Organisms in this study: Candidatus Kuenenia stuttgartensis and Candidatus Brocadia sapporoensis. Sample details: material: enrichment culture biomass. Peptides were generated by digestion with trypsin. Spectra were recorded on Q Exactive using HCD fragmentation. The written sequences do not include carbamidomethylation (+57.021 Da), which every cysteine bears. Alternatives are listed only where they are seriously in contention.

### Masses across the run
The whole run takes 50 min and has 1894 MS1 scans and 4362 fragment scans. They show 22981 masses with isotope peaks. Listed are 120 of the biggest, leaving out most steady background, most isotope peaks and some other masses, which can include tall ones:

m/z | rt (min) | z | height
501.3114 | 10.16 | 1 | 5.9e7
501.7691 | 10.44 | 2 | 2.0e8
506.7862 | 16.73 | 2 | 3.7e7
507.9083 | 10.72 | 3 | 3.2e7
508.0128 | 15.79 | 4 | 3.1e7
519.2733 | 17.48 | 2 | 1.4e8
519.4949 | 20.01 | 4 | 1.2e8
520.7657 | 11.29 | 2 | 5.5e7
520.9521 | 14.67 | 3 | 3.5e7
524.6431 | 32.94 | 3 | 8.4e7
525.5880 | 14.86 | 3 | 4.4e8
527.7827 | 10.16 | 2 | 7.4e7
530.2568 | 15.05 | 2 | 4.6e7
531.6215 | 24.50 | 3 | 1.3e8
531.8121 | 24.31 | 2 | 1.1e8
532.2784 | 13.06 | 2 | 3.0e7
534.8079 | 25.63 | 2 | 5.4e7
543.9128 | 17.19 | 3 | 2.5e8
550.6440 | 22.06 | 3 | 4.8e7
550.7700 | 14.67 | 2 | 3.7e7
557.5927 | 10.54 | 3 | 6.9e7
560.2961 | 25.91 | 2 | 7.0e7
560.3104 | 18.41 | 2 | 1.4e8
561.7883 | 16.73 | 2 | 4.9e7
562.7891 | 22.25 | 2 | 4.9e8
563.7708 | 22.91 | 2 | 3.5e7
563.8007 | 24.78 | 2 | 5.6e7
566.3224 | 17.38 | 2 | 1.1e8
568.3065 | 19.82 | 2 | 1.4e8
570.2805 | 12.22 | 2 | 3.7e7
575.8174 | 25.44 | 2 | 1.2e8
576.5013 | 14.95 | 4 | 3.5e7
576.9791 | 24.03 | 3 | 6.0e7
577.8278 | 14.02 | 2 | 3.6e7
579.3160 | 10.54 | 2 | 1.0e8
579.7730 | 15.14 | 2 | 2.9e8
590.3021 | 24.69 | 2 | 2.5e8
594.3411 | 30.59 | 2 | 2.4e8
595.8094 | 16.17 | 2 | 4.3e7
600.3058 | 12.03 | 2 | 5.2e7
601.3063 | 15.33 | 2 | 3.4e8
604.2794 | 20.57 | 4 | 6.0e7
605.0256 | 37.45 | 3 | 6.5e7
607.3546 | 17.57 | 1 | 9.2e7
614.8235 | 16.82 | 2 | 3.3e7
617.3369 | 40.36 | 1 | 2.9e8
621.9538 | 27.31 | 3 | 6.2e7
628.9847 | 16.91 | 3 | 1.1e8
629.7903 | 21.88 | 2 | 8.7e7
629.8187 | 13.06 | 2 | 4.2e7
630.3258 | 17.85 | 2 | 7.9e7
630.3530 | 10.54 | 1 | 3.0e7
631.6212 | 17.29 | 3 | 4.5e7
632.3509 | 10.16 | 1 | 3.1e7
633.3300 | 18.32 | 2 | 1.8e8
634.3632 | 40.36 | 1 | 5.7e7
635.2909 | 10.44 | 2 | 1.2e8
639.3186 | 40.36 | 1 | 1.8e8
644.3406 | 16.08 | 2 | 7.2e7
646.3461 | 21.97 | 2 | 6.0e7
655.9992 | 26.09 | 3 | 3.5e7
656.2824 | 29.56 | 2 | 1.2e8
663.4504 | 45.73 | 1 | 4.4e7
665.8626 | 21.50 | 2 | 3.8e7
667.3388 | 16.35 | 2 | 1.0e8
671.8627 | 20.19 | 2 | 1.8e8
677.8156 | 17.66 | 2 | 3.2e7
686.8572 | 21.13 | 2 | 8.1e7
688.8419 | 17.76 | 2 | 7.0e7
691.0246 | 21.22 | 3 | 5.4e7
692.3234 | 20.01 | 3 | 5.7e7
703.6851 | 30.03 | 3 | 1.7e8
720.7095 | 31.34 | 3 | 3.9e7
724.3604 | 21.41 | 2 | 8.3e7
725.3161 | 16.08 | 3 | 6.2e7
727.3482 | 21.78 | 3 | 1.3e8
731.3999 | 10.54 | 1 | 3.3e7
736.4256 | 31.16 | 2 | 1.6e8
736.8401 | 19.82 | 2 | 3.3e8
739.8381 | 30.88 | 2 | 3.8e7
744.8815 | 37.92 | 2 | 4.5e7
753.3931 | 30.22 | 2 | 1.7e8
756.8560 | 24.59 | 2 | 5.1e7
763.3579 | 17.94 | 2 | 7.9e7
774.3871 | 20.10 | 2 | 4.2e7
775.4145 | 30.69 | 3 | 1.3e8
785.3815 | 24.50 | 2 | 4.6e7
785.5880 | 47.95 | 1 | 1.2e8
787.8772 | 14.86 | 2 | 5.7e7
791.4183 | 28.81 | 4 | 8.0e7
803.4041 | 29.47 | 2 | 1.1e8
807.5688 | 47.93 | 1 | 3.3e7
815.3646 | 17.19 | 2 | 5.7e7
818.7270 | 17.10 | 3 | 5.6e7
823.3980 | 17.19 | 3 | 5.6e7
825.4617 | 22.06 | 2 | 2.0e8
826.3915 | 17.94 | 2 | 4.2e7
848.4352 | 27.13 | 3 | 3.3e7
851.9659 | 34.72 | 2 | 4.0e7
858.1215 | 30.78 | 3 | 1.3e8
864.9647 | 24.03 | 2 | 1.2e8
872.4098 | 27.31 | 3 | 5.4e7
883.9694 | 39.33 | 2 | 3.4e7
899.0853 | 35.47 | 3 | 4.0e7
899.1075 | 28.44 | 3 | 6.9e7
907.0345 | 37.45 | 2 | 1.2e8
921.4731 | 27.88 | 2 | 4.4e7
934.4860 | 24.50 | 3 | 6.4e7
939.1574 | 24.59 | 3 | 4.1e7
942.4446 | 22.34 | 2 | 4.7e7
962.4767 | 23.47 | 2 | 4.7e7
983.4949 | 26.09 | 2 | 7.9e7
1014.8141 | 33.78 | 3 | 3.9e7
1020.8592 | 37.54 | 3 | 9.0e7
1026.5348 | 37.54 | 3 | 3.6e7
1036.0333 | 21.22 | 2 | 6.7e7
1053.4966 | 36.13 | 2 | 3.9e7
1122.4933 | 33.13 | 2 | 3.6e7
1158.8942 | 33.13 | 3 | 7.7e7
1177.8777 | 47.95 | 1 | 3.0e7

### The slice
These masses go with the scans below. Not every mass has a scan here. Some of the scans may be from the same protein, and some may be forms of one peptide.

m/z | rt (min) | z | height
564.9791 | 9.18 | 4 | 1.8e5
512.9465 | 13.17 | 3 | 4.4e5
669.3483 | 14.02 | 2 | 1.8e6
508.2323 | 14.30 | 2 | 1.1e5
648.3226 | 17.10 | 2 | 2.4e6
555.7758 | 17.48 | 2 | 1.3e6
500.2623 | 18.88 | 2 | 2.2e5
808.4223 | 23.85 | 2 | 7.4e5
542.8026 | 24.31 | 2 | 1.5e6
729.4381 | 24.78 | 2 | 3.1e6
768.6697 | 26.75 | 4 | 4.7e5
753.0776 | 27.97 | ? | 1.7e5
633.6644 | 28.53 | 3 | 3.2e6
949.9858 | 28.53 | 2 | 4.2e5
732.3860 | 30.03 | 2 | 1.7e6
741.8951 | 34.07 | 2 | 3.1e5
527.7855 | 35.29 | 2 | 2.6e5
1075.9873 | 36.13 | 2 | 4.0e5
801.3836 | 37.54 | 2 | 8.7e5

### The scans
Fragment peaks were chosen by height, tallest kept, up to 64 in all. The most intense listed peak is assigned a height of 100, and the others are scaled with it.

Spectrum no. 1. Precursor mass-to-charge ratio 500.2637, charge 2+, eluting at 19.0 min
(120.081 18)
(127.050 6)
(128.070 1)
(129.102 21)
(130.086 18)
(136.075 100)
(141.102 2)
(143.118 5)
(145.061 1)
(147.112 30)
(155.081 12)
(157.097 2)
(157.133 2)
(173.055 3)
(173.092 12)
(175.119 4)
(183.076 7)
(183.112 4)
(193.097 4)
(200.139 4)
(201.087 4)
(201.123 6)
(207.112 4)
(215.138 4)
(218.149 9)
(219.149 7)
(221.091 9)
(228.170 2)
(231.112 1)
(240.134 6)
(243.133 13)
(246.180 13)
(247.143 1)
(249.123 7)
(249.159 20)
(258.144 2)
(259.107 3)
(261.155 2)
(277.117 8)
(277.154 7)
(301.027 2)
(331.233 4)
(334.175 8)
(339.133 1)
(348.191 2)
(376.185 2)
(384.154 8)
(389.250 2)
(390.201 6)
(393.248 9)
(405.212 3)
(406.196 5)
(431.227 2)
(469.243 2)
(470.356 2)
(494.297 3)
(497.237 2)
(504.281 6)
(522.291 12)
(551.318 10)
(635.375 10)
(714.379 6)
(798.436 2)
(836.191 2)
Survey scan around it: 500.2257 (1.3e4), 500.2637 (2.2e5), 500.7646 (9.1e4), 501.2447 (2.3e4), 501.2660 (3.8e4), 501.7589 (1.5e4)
Best match: GDLYGYLAK 90%
From: Tetratricopeptide repeat protein (KsCSTR_17640, Q1Q269, Kuenenia stuttgartiensis)
Assignments: imm. Y (136.075), y1 (147.112), y1-H2O (129.102), y1-NH3 (130.086), y5 (551.318), y2 (218.149), int(YGY) (384.154), int(LYG) (334.175), y2-NH3 (201.123), y6 (714.379), y3 (331.233), y2-H2O (200.139), b2 (173.055), int(GYLA) (405.212), y4 (494.297), a3 (258.144), int(YLA) (348.191), int(LYGY) (497.237), a2 (145.061)
Another precursor seems to contribute: EAYIEFVK/2 at m/z 499.76, with b2 (201.087), y2 (246.180), y3 (393.248), y4 (522.291), y5 (635.375), y6 (798.436)

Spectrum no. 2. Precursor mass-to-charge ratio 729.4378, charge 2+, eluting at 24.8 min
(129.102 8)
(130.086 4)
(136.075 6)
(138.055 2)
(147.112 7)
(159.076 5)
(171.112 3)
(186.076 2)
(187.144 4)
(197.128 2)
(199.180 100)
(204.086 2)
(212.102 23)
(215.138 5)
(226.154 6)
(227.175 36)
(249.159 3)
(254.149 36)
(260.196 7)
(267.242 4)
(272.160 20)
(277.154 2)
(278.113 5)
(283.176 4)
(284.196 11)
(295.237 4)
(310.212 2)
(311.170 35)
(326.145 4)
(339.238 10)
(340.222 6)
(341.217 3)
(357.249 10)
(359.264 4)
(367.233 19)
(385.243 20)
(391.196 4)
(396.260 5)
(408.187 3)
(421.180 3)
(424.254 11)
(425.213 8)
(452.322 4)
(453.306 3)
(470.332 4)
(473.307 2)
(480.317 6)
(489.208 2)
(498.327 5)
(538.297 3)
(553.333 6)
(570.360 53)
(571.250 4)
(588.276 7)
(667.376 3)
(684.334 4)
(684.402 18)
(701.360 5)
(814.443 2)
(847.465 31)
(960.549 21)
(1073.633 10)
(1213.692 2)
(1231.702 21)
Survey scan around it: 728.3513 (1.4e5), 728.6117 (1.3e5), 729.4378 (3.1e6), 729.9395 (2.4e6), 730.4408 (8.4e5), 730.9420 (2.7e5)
Best match: IIGTLIYNPNVIK 99%
From: Threonine synthase (thrC, Q1PUL7, Kuenenia stuttgartiensis)
Assignments: a2 (199.180), y5 (570.360), int(IGT-H2O) (254.149), b2 (227.175), int(PNV) (311.170), y7 (847.465), int(NP) (212.102), y8 (960.549), y11 (1231.702), int(IGT) (272.160), b4 (385.243), b4-H2O (367.233), y6 (684.402), int(PNVI) (424.254), b3 (284.196), a4 (357.249), y9 (1073.633), int(NPNV) (425.213), y1-H2O (129.102), y2 (260.196), y1 (147.112), imm. Y (136.075), y5-NH3 (553.333), b5-H2O (480.317), b5 (498.327), int(TL) (215.138), int(GT) (159.076), int(YN) (278.113), int(TL-CO) (187.144), int(IYN) (391.196), y3 (359.264), a5 (470.332), int(NPN) (326.145), y1-NH3 (130.086), int(IG) (171.112), y6-NH3 (667.376), int(IY-CO) (249.159), int(TL-H2O) (197.128), y11-H2O (1213.692), int(YNPN) (489.208), int(IY) (277.154), y4 (473.307)

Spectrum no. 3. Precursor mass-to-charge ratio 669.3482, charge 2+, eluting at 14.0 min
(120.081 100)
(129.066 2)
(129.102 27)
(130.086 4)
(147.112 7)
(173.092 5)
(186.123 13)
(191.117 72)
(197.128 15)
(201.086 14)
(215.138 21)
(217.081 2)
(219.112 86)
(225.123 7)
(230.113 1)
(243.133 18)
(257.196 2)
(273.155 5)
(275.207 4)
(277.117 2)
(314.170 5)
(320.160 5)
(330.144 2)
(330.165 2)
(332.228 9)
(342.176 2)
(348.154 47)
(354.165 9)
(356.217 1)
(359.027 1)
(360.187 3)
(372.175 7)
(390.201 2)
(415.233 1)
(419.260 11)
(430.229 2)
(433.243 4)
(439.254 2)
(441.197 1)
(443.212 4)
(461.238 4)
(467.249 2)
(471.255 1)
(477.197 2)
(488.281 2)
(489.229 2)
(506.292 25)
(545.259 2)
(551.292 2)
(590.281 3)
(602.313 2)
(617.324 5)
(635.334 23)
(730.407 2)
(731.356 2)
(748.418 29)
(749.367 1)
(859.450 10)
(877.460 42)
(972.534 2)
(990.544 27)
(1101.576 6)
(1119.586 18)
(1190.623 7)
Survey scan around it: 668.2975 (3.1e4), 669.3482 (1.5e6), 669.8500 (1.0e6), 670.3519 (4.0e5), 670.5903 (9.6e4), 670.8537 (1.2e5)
Best match: FAEIEIESSGKK 99%
From: Carboxypeptidase regulatory-like domain-containing protein (KSMBR1_3634, Q1Q0K9, Kuenenia stuttgartiensis)
Assignments: imm. F (120.081), b2 (219.112), a2 (191.117), b3 (348.154), y8 (877.460), y7 (748.418), y9 (990.544), y1-H2O (129.102), y5 (506.292), y6 (635.334), int(EI-CO) (215.138), y10 (1119.586), int(EI) (243.133), int(AE) (201.086), int(GK) (186.123), y4 (419.260), y8-H2O (859.450), int(EIE-H2O) (354.165), y3 (332.228), int(EI-H2O) (225.123), y1 (147.112), y11 (1190.623), int(EIE) (372.175), y10-H2O (1101.576), int(AEI) (314.170), int(AE-CO) (173.092), a3 (320.160), y6-H2O (617.324), int(SGK) (273.155), y1-NH3 (130.086), y2 (275.207), a4 (433.243), int(AEIE) (443.212), b4 (461.238), int(SSGK) (360.187), b5 (590.281), b3-H2O (330.144), y2-H2O (257.196), y10-H2O^2+ (551.292), y8-H2O^2+ (430.229), y9-H2O (972.534), int(ES) (217.081), y5-H2O (488.281), y7-H2O (730.407), int(IES) (330.165), int(IEI) (356.217)

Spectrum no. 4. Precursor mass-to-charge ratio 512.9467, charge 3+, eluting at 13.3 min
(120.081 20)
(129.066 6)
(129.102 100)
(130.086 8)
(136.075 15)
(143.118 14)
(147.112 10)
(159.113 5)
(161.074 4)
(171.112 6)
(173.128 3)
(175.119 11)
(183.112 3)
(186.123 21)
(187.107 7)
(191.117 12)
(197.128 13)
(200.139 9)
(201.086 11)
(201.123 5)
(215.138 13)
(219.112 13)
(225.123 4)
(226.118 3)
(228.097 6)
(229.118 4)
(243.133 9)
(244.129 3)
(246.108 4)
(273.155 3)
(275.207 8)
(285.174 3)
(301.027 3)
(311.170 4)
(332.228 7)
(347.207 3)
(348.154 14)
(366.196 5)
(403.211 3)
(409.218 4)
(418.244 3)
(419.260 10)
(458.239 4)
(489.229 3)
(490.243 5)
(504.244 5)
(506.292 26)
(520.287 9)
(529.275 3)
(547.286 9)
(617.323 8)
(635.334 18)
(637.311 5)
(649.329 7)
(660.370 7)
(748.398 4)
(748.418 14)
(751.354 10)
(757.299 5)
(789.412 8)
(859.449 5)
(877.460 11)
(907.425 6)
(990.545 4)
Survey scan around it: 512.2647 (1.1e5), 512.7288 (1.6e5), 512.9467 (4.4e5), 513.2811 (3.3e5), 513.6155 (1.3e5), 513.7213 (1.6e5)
Relative to scan 3, the neutral mass is about 199.14 Da heavier. Shared peaks include scan 3's y2, y3, y4, y5, y6, y7, y8 and y9. Moved by the same mass: scan 3's b2 to 418.244 (b4 here), b3 to 547.286 (b5 here), b4 to 660.370 (b6 here), b5 to 789.412 (b7 here).
Best match: AKFAEIEIESSGKK 99%
From: Carboxypeptidase regulatory-like domain-containing protein (KSMBR1_3634, Q1Q0K9, Kuenenia stuttgartiensis)
Assignments: y1-H2O (129.102), y5 (506.292), imm. F (120.081), y6 (635.334), y7 (748.418), int(FAE) (348.154), y8 (877.460), y1 (147.112), y4 (419.260), b2 (200.139), b5 (547.286), y2 (275.207), y1-NH3 (130.086), b7 (789.412), y6-H2O (617.323), y3 (332.228), b6 (660.370), y8-H2O (859.449), y7-NH3^2+ (366.196), y9 (990.545), int(SGK) (273.155), b5-H2O (529.275), b4 (418.244), b3 (347.207), b2-NH3 (183.112)

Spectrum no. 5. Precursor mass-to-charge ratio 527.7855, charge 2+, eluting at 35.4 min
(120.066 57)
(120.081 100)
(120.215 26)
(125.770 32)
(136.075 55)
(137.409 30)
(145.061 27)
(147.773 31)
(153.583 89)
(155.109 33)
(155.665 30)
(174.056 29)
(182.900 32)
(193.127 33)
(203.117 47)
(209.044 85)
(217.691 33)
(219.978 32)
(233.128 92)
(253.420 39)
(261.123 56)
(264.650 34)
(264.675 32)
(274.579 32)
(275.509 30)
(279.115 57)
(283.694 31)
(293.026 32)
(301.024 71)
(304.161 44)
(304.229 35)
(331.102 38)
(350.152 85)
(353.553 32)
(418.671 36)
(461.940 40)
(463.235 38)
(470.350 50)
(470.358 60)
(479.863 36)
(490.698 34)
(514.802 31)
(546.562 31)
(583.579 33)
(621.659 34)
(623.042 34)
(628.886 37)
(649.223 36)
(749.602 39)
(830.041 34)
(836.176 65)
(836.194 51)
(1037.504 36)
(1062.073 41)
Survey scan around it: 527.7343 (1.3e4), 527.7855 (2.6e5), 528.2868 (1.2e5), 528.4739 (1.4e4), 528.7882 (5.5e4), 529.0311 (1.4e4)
Best match: FMALLPYVT 98%
From: Small ribosomal subunit protein bS18 (rpsR, Q1Q7I5, Kuenenia stuttgartiensis)
Assignments: imm. F (120.081), b3 (350.152), y1 (120.066), b2 (279.115), imm. Y (136.075), b4 (463.235)

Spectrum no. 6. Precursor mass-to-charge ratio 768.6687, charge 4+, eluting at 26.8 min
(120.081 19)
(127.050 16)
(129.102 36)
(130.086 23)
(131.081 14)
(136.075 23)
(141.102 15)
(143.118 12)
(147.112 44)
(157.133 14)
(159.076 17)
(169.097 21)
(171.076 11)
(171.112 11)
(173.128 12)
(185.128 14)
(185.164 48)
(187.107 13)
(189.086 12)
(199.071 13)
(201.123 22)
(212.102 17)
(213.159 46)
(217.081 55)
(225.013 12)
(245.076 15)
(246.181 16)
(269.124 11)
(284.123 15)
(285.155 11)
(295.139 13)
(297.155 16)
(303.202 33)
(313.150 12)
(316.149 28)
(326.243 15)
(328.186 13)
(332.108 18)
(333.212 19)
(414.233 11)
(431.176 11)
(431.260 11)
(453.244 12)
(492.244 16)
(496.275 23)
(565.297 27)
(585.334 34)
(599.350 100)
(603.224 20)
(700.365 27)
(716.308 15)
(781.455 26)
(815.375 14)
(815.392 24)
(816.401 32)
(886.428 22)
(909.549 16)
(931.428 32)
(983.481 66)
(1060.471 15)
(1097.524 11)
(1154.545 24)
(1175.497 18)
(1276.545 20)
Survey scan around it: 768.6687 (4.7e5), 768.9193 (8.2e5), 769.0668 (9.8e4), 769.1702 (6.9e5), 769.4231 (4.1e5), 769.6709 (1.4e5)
Best match: TDVIRPVKPNTIAQSIAIGNPADGFYSVK 99%
From: Threonine synthase (thrC, Q1PUL7, Kuenenia stuttgartiensis)
Assignments: y9 (983.481), b2 (217.081), y1 (147.112), y1-H2O (129.102), b5 (585.334), b3 (316.149), y6 (700.365), b7 (781.455), y7 (815.392), y11 (1154.545), y1-NH3 (130.086), y4 (496.275), imm. Y (136.075), y8 (886.428), y3 (333.212), imm. F (120.081), b8 (909.549), y2 (246.181), y9^2+ (492.244), int(PAD) (284.123), b2-H2O (199.071), int(DVI) (328.186), int(PNT-H2O) (295.139), a2 (189.086), int(PNT) (313.150), int(IGN) (285.155), int(TIAQ) (414.233), int(GNP) (269.124), y10 (1097.524)
Another precursor seems to contribute: GDSEDVIVLVTDEDGCPAQGVK/3 at m/z 768.36, with y3 (303.202), y4 (431.260), y6 (599.350), b6 (603.224), b7 (716.308), b8 (815.375), y8 (816.401), y9 (931.428), y10 (1060.471), y11 (1175.497), y12 (1276.545)

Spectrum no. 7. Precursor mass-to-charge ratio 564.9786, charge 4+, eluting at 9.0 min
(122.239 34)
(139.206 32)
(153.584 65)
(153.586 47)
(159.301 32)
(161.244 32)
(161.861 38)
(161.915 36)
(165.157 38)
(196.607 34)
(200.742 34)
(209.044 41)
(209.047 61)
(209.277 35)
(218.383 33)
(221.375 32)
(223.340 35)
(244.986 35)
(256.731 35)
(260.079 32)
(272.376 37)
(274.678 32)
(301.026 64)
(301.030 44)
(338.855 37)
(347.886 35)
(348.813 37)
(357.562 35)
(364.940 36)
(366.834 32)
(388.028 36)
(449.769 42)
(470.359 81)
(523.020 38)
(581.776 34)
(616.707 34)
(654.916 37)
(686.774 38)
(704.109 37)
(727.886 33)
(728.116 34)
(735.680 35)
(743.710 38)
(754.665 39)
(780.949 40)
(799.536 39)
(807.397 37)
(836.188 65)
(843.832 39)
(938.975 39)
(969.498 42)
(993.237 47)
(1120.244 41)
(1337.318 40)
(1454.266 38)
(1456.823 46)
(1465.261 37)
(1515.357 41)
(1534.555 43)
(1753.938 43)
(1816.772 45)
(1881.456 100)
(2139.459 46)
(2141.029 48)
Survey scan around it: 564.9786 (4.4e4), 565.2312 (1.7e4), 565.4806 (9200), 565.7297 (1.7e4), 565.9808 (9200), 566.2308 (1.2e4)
Best match: unassigned

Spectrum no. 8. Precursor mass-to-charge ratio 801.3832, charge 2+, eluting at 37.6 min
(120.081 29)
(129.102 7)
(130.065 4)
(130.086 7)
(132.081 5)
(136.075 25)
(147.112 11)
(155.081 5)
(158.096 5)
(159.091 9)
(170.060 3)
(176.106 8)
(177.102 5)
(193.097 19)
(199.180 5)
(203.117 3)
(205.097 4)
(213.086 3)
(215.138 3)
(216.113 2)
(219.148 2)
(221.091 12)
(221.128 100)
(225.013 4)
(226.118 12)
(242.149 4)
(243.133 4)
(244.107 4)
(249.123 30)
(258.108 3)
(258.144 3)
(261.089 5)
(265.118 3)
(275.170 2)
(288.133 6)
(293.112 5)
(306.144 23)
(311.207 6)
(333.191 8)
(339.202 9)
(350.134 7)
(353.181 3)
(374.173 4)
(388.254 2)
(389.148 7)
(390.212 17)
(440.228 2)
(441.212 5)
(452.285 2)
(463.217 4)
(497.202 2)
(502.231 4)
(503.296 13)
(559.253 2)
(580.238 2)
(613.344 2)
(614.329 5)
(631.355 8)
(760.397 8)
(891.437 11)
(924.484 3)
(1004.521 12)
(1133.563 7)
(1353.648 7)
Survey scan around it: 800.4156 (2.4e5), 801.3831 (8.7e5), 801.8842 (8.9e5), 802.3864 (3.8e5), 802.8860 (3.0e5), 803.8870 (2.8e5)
Best match: TFGYEIMEQLGWK 99%
From: Threonine synthase (thrC, Q1PUL7, Kuenenia stuttgartiensis)
Assignments: a2 (221.128), b2 (249.123), imm. F (120.081), imm. Y (136.075), b3 (306.144), int(GY-CO) (193.097), y3 (390.212), y4 (503.296), y8 (1004.521), int(GY) (221.091), y7 (891.437), y1 (147.112), imm. W (159.091), y5 (631.355), y2 (333.191), y6 (760.397), y1-H2O (129.102), int(GYE) (350.134), int(MEQ) (389.148), y9 (1133.563), y11 (1353.648), y1-NH3 (130.086), b3-H2O (288.133), int(FG-CO) (177.102), y5-NH3 (614.329), int(YE) (293.112), int(ME) (261.089), int(GW) (244.107), int(FG) (205.097), int(EIM) (374.173), int(EI) (243.133), int(QL) (242.149), int(IMEQ) (502.231), int(GYEI) (463.217), int(EQ) (258.108), int(EI-CO) (215.138), int(YE-CO) (265.118), int(GW-CO) (216.113), b5-H2O (580.238), int(FGYE) (497.202)

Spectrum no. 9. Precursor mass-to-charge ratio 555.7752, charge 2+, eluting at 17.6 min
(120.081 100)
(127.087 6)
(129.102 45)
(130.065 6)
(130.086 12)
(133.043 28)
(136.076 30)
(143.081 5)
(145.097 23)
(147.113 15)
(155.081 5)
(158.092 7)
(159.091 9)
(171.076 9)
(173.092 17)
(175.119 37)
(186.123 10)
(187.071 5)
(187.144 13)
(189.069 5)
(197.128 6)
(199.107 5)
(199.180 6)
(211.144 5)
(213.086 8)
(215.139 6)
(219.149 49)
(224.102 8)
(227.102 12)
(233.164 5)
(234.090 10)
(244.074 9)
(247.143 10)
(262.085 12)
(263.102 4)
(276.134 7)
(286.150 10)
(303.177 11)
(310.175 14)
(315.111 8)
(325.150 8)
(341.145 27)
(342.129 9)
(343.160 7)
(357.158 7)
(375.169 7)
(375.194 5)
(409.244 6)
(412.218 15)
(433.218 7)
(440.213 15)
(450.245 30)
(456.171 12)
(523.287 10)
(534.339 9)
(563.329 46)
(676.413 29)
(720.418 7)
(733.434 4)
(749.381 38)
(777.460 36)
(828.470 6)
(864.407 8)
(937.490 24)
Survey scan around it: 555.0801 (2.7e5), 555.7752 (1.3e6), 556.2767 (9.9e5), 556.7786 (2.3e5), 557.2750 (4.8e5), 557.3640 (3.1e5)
Best match: VFDPENVYK 99%
From: Histidine biosynthesis bifunctional protein HisIE (hisIE, Q1PZK9, Kuenenia stuttgartiensis)
Assignments: imm. F (120.081), a2 (219.149), y1-H2O (129.102), y6 (749.381), imm. Y (136.076), int(PEN) (341.145), int(PENV) (440.213), y1 (147.113), y2 (310.175), y1-NH3 (130.086), int(DPEN) (456.171), b2 (247.143), y4 (523.287), int(DPE) (342.129), int(ENV-H2O) (325.150), y7 (864.407), int(ENV) (343.160), y3 (409.244), y6^2+ (375.194)

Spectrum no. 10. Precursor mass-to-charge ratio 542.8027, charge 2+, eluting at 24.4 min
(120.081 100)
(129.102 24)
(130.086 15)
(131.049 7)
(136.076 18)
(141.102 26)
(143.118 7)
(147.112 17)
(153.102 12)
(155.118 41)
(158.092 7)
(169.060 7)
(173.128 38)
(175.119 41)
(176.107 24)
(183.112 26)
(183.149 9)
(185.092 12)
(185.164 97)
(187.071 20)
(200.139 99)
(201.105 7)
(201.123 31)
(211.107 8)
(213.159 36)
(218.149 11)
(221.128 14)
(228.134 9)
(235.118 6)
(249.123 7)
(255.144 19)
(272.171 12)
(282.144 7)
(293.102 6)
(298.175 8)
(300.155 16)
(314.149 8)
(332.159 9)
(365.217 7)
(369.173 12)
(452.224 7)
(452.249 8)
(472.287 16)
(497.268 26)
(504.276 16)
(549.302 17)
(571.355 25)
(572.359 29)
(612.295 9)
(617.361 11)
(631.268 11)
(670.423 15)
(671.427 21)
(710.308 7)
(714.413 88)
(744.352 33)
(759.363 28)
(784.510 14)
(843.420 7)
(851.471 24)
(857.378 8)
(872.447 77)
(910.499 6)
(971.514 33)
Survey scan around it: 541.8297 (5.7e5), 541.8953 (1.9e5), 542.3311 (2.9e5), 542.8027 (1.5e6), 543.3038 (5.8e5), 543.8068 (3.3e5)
Best match: VIISVPDGER 45%
From: Cobalt-precorrin-5B C(1)-methyltransferase (cbiD, Q1Q3S3, Kuenenia stuttgartiensis), if the peptide is right
Assignments: a2 (185.164), y8 (872.447), y1 (175.119), b2 (213.159), y7 (759.363), y1-NH3 (158.092)

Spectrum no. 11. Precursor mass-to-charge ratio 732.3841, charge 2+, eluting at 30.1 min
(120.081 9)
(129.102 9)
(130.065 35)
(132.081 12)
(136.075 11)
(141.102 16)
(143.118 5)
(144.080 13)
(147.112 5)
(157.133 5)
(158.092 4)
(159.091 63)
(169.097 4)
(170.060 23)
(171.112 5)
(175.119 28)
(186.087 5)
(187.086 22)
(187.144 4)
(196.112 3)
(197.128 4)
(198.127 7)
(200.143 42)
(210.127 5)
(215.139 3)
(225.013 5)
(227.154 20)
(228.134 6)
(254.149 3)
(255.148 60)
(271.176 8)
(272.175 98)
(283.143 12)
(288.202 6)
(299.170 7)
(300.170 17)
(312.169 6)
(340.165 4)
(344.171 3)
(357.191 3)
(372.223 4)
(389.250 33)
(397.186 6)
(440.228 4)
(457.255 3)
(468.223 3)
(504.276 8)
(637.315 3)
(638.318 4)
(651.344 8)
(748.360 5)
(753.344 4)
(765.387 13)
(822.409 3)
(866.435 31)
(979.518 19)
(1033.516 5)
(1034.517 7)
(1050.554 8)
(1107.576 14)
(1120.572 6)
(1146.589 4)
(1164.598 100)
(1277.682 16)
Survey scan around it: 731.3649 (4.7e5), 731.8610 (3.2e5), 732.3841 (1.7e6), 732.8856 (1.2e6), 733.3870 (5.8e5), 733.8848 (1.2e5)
Best match: WLGGALTNFDTIR 99%
From: Small ribosomal subunit protein uS2 (rpsB, Q1Q2J5, Kuenenia stuttgartiensis)
Assignments: y11 (1164.598), a2 (272.175), imm. W (159.091), y3 (389.250), y7 (866.435), y1 (175.119), y8 (979.518), b2 (300.170), y12 (1277.682), y10 (1107.576), y6 (765.387), imm. F (120.081), y2-NH3 (271.176), y9 (1050.554), y5 (651.344), y4 (504.276), int(LGGA) (299.170), int(LGG) (228.134), y2 (288.202), int(GGA) (186.087), int(LG-CO) (143.118), y6-NH3 (748.360), int(LG) (171.112), int(LT-CO) (187.144), int(LT-H2O) (197.128), y1-NH3 (158.092), y11-H2O (1146.589), y3-NH3 (372.223), int(LT) (215.139), b3 (357.191)

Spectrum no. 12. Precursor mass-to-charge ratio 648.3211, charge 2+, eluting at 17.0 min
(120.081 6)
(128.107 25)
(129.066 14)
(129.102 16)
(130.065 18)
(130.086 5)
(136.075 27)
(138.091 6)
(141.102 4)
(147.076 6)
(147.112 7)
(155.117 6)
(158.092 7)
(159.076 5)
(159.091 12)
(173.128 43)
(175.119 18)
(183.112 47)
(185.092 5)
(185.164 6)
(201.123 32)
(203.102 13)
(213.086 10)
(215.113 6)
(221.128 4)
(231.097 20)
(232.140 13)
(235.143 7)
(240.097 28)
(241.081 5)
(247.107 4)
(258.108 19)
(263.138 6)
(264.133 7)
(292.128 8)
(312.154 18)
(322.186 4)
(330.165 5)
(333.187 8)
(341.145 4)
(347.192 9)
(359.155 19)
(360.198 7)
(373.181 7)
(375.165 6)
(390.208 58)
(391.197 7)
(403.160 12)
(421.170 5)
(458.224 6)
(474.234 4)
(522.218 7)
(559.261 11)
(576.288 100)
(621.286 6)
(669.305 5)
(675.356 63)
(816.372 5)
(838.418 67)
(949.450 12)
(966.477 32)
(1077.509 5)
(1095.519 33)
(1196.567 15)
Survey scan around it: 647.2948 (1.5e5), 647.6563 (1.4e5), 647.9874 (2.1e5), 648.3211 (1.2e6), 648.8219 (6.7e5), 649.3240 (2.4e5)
Best match: VTEQYVWGTGR 99%
From: Small ribosomal subunit protein uS9 (rpsI, Q1Q7L7, Kuenenia stuttgartiensis)
Assignments: y5 (576.288), y7 (838.418), y6 (675.356), y4 (390.208), b2-H2O (183.112), a2 (173.128), y9 (1095.519), b2 (201.123), y8 (966.477), int(EQ-H2O) (240.097), imm. Y (136.075), int(TE) (231.097), int(EQ) (258.108), int(TEQ) (359.155), y1 (175.119), b3-H2O (312.154), y10 (1196.567), int(TE-CO) (203.102), y2 (232.140), y8-NH3 (949.450), int(EQY-H2O) (403.160), imm. W (159.091), y5-NH3 (559.261), int(TE-H2O) (213.086), int(QY) (292.128), y3 (333.187), int(YV-CO) (235.143), int(QYV) (391.197), int(QY-CO) (264.133), y4-NH3 (373.181), int(TEQY) (522.218), y1-NH3 (158.092), b5 (621.286), int(YV) (263.138), b4 (458.224), y2-NH3 (215.113), b3 (330.165), int(GT) (159.076), int(EQY) (421.170), y9-H2O (1077.509), int(TEQ-H2O) (341.145)

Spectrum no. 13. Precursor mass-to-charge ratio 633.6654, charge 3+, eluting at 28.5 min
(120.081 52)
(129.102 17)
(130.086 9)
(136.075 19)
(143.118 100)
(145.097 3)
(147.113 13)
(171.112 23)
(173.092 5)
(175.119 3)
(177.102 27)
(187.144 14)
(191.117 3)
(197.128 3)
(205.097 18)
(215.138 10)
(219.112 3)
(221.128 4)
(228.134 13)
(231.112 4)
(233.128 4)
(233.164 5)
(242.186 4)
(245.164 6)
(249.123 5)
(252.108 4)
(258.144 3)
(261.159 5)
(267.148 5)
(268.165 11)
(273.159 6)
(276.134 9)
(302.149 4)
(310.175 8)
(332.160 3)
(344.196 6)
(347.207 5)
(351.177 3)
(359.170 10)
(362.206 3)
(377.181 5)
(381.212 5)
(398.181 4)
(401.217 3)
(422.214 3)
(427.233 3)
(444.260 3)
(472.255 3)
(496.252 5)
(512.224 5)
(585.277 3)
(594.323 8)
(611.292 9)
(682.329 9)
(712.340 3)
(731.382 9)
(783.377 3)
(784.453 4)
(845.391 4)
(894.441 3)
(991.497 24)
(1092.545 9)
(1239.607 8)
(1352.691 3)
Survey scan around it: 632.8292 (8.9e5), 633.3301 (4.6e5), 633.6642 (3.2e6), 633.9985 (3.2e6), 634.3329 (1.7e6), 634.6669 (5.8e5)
Best match: GIGFATLFTPYHNVAYK 99%
From: Exported protein (KsCSTR_12510, Q1Q0G0, Kuenenia stuttgartiensis)
Assignments: a2 (143.118), imm. F (120.081), int(GF-CO) (177.102), y8 (991.497), b2 (171.112), imm. Y (136.075), int(GF) (205.097), y1-H2O (129.102), int(TL-CO) (187.144), b3 (228.134), y1 (147.113), int(TL) (215.138), int(PYHNV) (611.292), y1-NH3 (130.086), y6 (731.382), int(GFA) (276.134), y9 (1092.545), int(PYHNVA) (682.329), y10 (1239.607), y2 (310.175), y5 (594.323), int(TLF-H2O) (344.196), int(AT) (173.092), int(PYHN) (512.224), y3 (381.212), y8^2+ (496.252), int(GFAT) (377.181), int(LF-CO) (233.164), int(FT) (249.123), int(LF) (261.159), int(FT-CO) (221.128), int(FT-H2O) (231.112), int(HN) (252.108), int(PYH) (398.181), int(TLF) (362.206), int(FA-CO) (191.117), int(HNVA) (422.214), int(FA) (219.112), int(AT-CO) (145.097), int(HNV) (351.177), y7 (894.441), y11 (1352.691), int(TL-H2O) (197.128)

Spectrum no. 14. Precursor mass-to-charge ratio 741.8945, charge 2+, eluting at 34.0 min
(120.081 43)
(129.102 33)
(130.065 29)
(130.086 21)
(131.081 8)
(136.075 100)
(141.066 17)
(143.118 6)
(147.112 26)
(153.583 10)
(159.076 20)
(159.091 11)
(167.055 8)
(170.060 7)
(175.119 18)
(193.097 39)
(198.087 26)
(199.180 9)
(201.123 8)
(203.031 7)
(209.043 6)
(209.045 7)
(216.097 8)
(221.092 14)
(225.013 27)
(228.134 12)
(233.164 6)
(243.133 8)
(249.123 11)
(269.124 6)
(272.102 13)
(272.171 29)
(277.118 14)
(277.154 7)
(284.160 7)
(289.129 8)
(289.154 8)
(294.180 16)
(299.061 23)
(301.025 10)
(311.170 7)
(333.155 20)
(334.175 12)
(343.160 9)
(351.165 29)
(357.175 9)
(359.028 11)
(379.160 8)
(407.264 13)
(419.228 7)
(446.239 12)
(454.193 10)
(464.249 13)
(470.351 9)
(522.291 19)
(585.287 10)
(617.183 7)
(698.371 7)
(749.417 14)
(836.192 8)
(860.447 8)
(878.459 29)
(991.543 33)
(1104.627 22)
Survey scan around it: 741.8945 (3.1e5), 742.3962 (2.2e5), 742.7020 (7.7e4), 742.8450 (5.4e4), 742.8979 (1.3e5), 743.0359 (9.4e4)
Best match: GTGYLLENLDLFK 99%
From: Cell shape-determining protein MreB (mreB, Q1PZZ1, Kuenenia stuttgartiensis)
Assignments: imm. Y (136.075), imm. F (120.081), int(GY-CO) (193.097), y1-H2O (129.102), y8 (991.543), a4 (351.165), y7 (878.459), y1 (147.112), b3-H2O (198.087), y9 (1104.627), y1-NH3 (130.086), b2 (159.076), y4 (522.291), b2-H2O (141.066), y2 (294.180), y6 (749.417), int(GY) (221.092), y3 (407.264), int(GYL) (334.175), int(NL) (228.134), int(NLD) (343.160), int(LEN) (357.175), b3 (216.097), int(LE) (243.133), b4 (379.160), a2 (131.081), y7-H2O (860.447), y2-NH3 (277.154)

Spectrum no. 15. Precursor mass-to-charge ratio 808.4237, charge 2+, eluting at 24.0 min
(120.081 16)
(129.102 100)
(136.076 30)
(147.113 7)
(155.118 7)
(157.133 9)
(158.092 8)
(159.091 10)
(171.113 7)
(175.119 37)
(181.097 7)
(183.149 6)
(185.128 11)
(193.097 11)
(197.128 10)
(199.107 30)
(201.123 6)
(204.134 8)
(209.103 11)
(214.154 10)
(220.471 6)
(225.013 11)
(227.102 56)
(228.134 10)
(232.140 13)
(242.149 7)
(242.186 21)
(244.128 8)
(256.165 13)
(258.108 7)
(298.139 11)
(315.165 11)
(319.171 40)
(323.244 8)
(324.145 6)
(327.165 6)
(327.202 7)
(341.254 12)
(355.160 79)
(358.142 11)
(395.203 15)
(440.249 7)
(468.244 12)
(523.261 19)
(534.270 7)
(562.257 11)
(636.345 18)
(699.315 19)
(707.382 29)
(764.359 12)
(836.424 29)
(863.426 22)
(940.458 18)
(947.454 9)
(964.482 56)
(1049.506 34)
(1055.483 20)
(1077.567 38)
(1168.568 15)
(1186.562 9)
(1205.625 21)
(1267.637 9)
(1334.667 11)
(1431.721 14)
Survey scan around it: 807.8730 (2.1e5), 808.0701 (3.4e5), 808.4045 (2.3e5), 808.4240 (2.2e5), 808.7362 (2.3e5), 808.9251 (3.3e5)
Best match: LAPEQIQEAIQYGR 99%
From: Exported protein (KsCSTR_12510, Q1Q0G0, Kuenenia stuttgartiensis)
Assignments: int(PEQ) (355.160), y8 (964.482), y9 (1077.567), y1 (175.119), imm. Y (136.076), y7 (836.424), y6 (707.382), y10 (1205.625), y4 (523.261), y5 (636.345), y3 (395.203), y12 (1431.721), y2 (232.140), int(PEQI) (468.244), y11 (1334.667), b2 (185.128), int(APE) (298.139), y8-NH3 (947.454), a2 (157.133), y1-NH3 (158.092)

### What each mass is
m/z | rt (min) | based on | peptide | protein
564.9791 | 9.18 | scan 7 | no label | -
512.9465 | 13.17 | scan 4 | AKFAEIEIESSGKK | Carboxypeptidase regulatory-like domain-containing protein (Q1Q0K9)
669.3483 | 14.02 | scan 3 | FAEIEIESSGKK | Carboxypeptidase regulatory-like domain-containing protein (Q1Q0K9)
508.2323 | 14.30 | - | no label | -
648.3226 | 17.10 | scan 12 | VTEQYVWGTGR | rpsI
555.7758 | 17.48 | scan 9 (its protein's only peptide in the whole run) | VFDPENVYK | hisIE (rests on one peptide)
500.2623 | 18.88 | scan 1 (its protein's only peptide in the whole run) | GDLYGYLAK | Tetratricopeptide repeat protein (Q1Q269) (rests on one peptide)
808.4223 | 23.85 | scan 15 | LAPEQIQEAIQYGR | Exported protein (Q1Q0G0)
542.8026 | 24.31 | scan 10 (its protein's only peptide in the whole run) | VIISVPDGER (only a guess) | cbiD, if the peptide is right (rests on one peptide)
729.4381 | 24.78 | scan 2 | IIGTLIYNPNVIK | thrC
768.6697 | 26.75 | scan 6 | TDVIRPVKPNTIAQSIAIGNPADGFYSVK | thrC
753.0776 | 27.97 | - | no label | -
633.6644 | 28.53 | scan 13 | GIGFATLFTPYHNVAYK | Exported protein (Q1Q0G0)
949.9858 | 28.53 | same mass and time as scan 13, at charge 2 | GIGFATLFTPYHNVAYK | Exported protein (Q1Q0G0)
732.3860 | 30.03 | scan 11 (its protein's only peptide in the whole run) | WLGGALTNFDTIR | rpsB (rests on one peptide)
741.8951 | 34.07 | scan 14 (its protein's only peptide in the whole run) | GTGYLLENLDLFK | mreB (rests on one peptide)
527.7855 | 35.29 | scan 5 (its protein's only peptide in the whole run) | FMALLPYVT | rpsR (rests on one peptide)
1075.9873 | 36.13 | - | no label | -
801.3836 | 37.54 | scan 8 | TFGYEIMEQLGWK | thrC

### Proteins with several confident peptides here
- Scans 2, 6 and 8: 3 peptides of Threonine synthase (thrC, Q1PUL7, Kuenenia stuttgartiensis). These scans cover residues 173-185, 223-235 and 292-320 of its 422 residues.
- Scans 3 and 4: 2 peptides of Carboxypeptidase regulatory-like domain-containing protein (KSMBR1_3634, Q1Q0K9, Kuenenia stuttgartiensis). These scans cover residues 122-135 of its 135 residues.
- Scans 13 and 15: 2 peptides of Exported protein (KsCSTR_12510, Q1Q0G0, Kuenenia stuttgartiensis). These scans cover residues 31-44 and 65-81 of its 200 residues.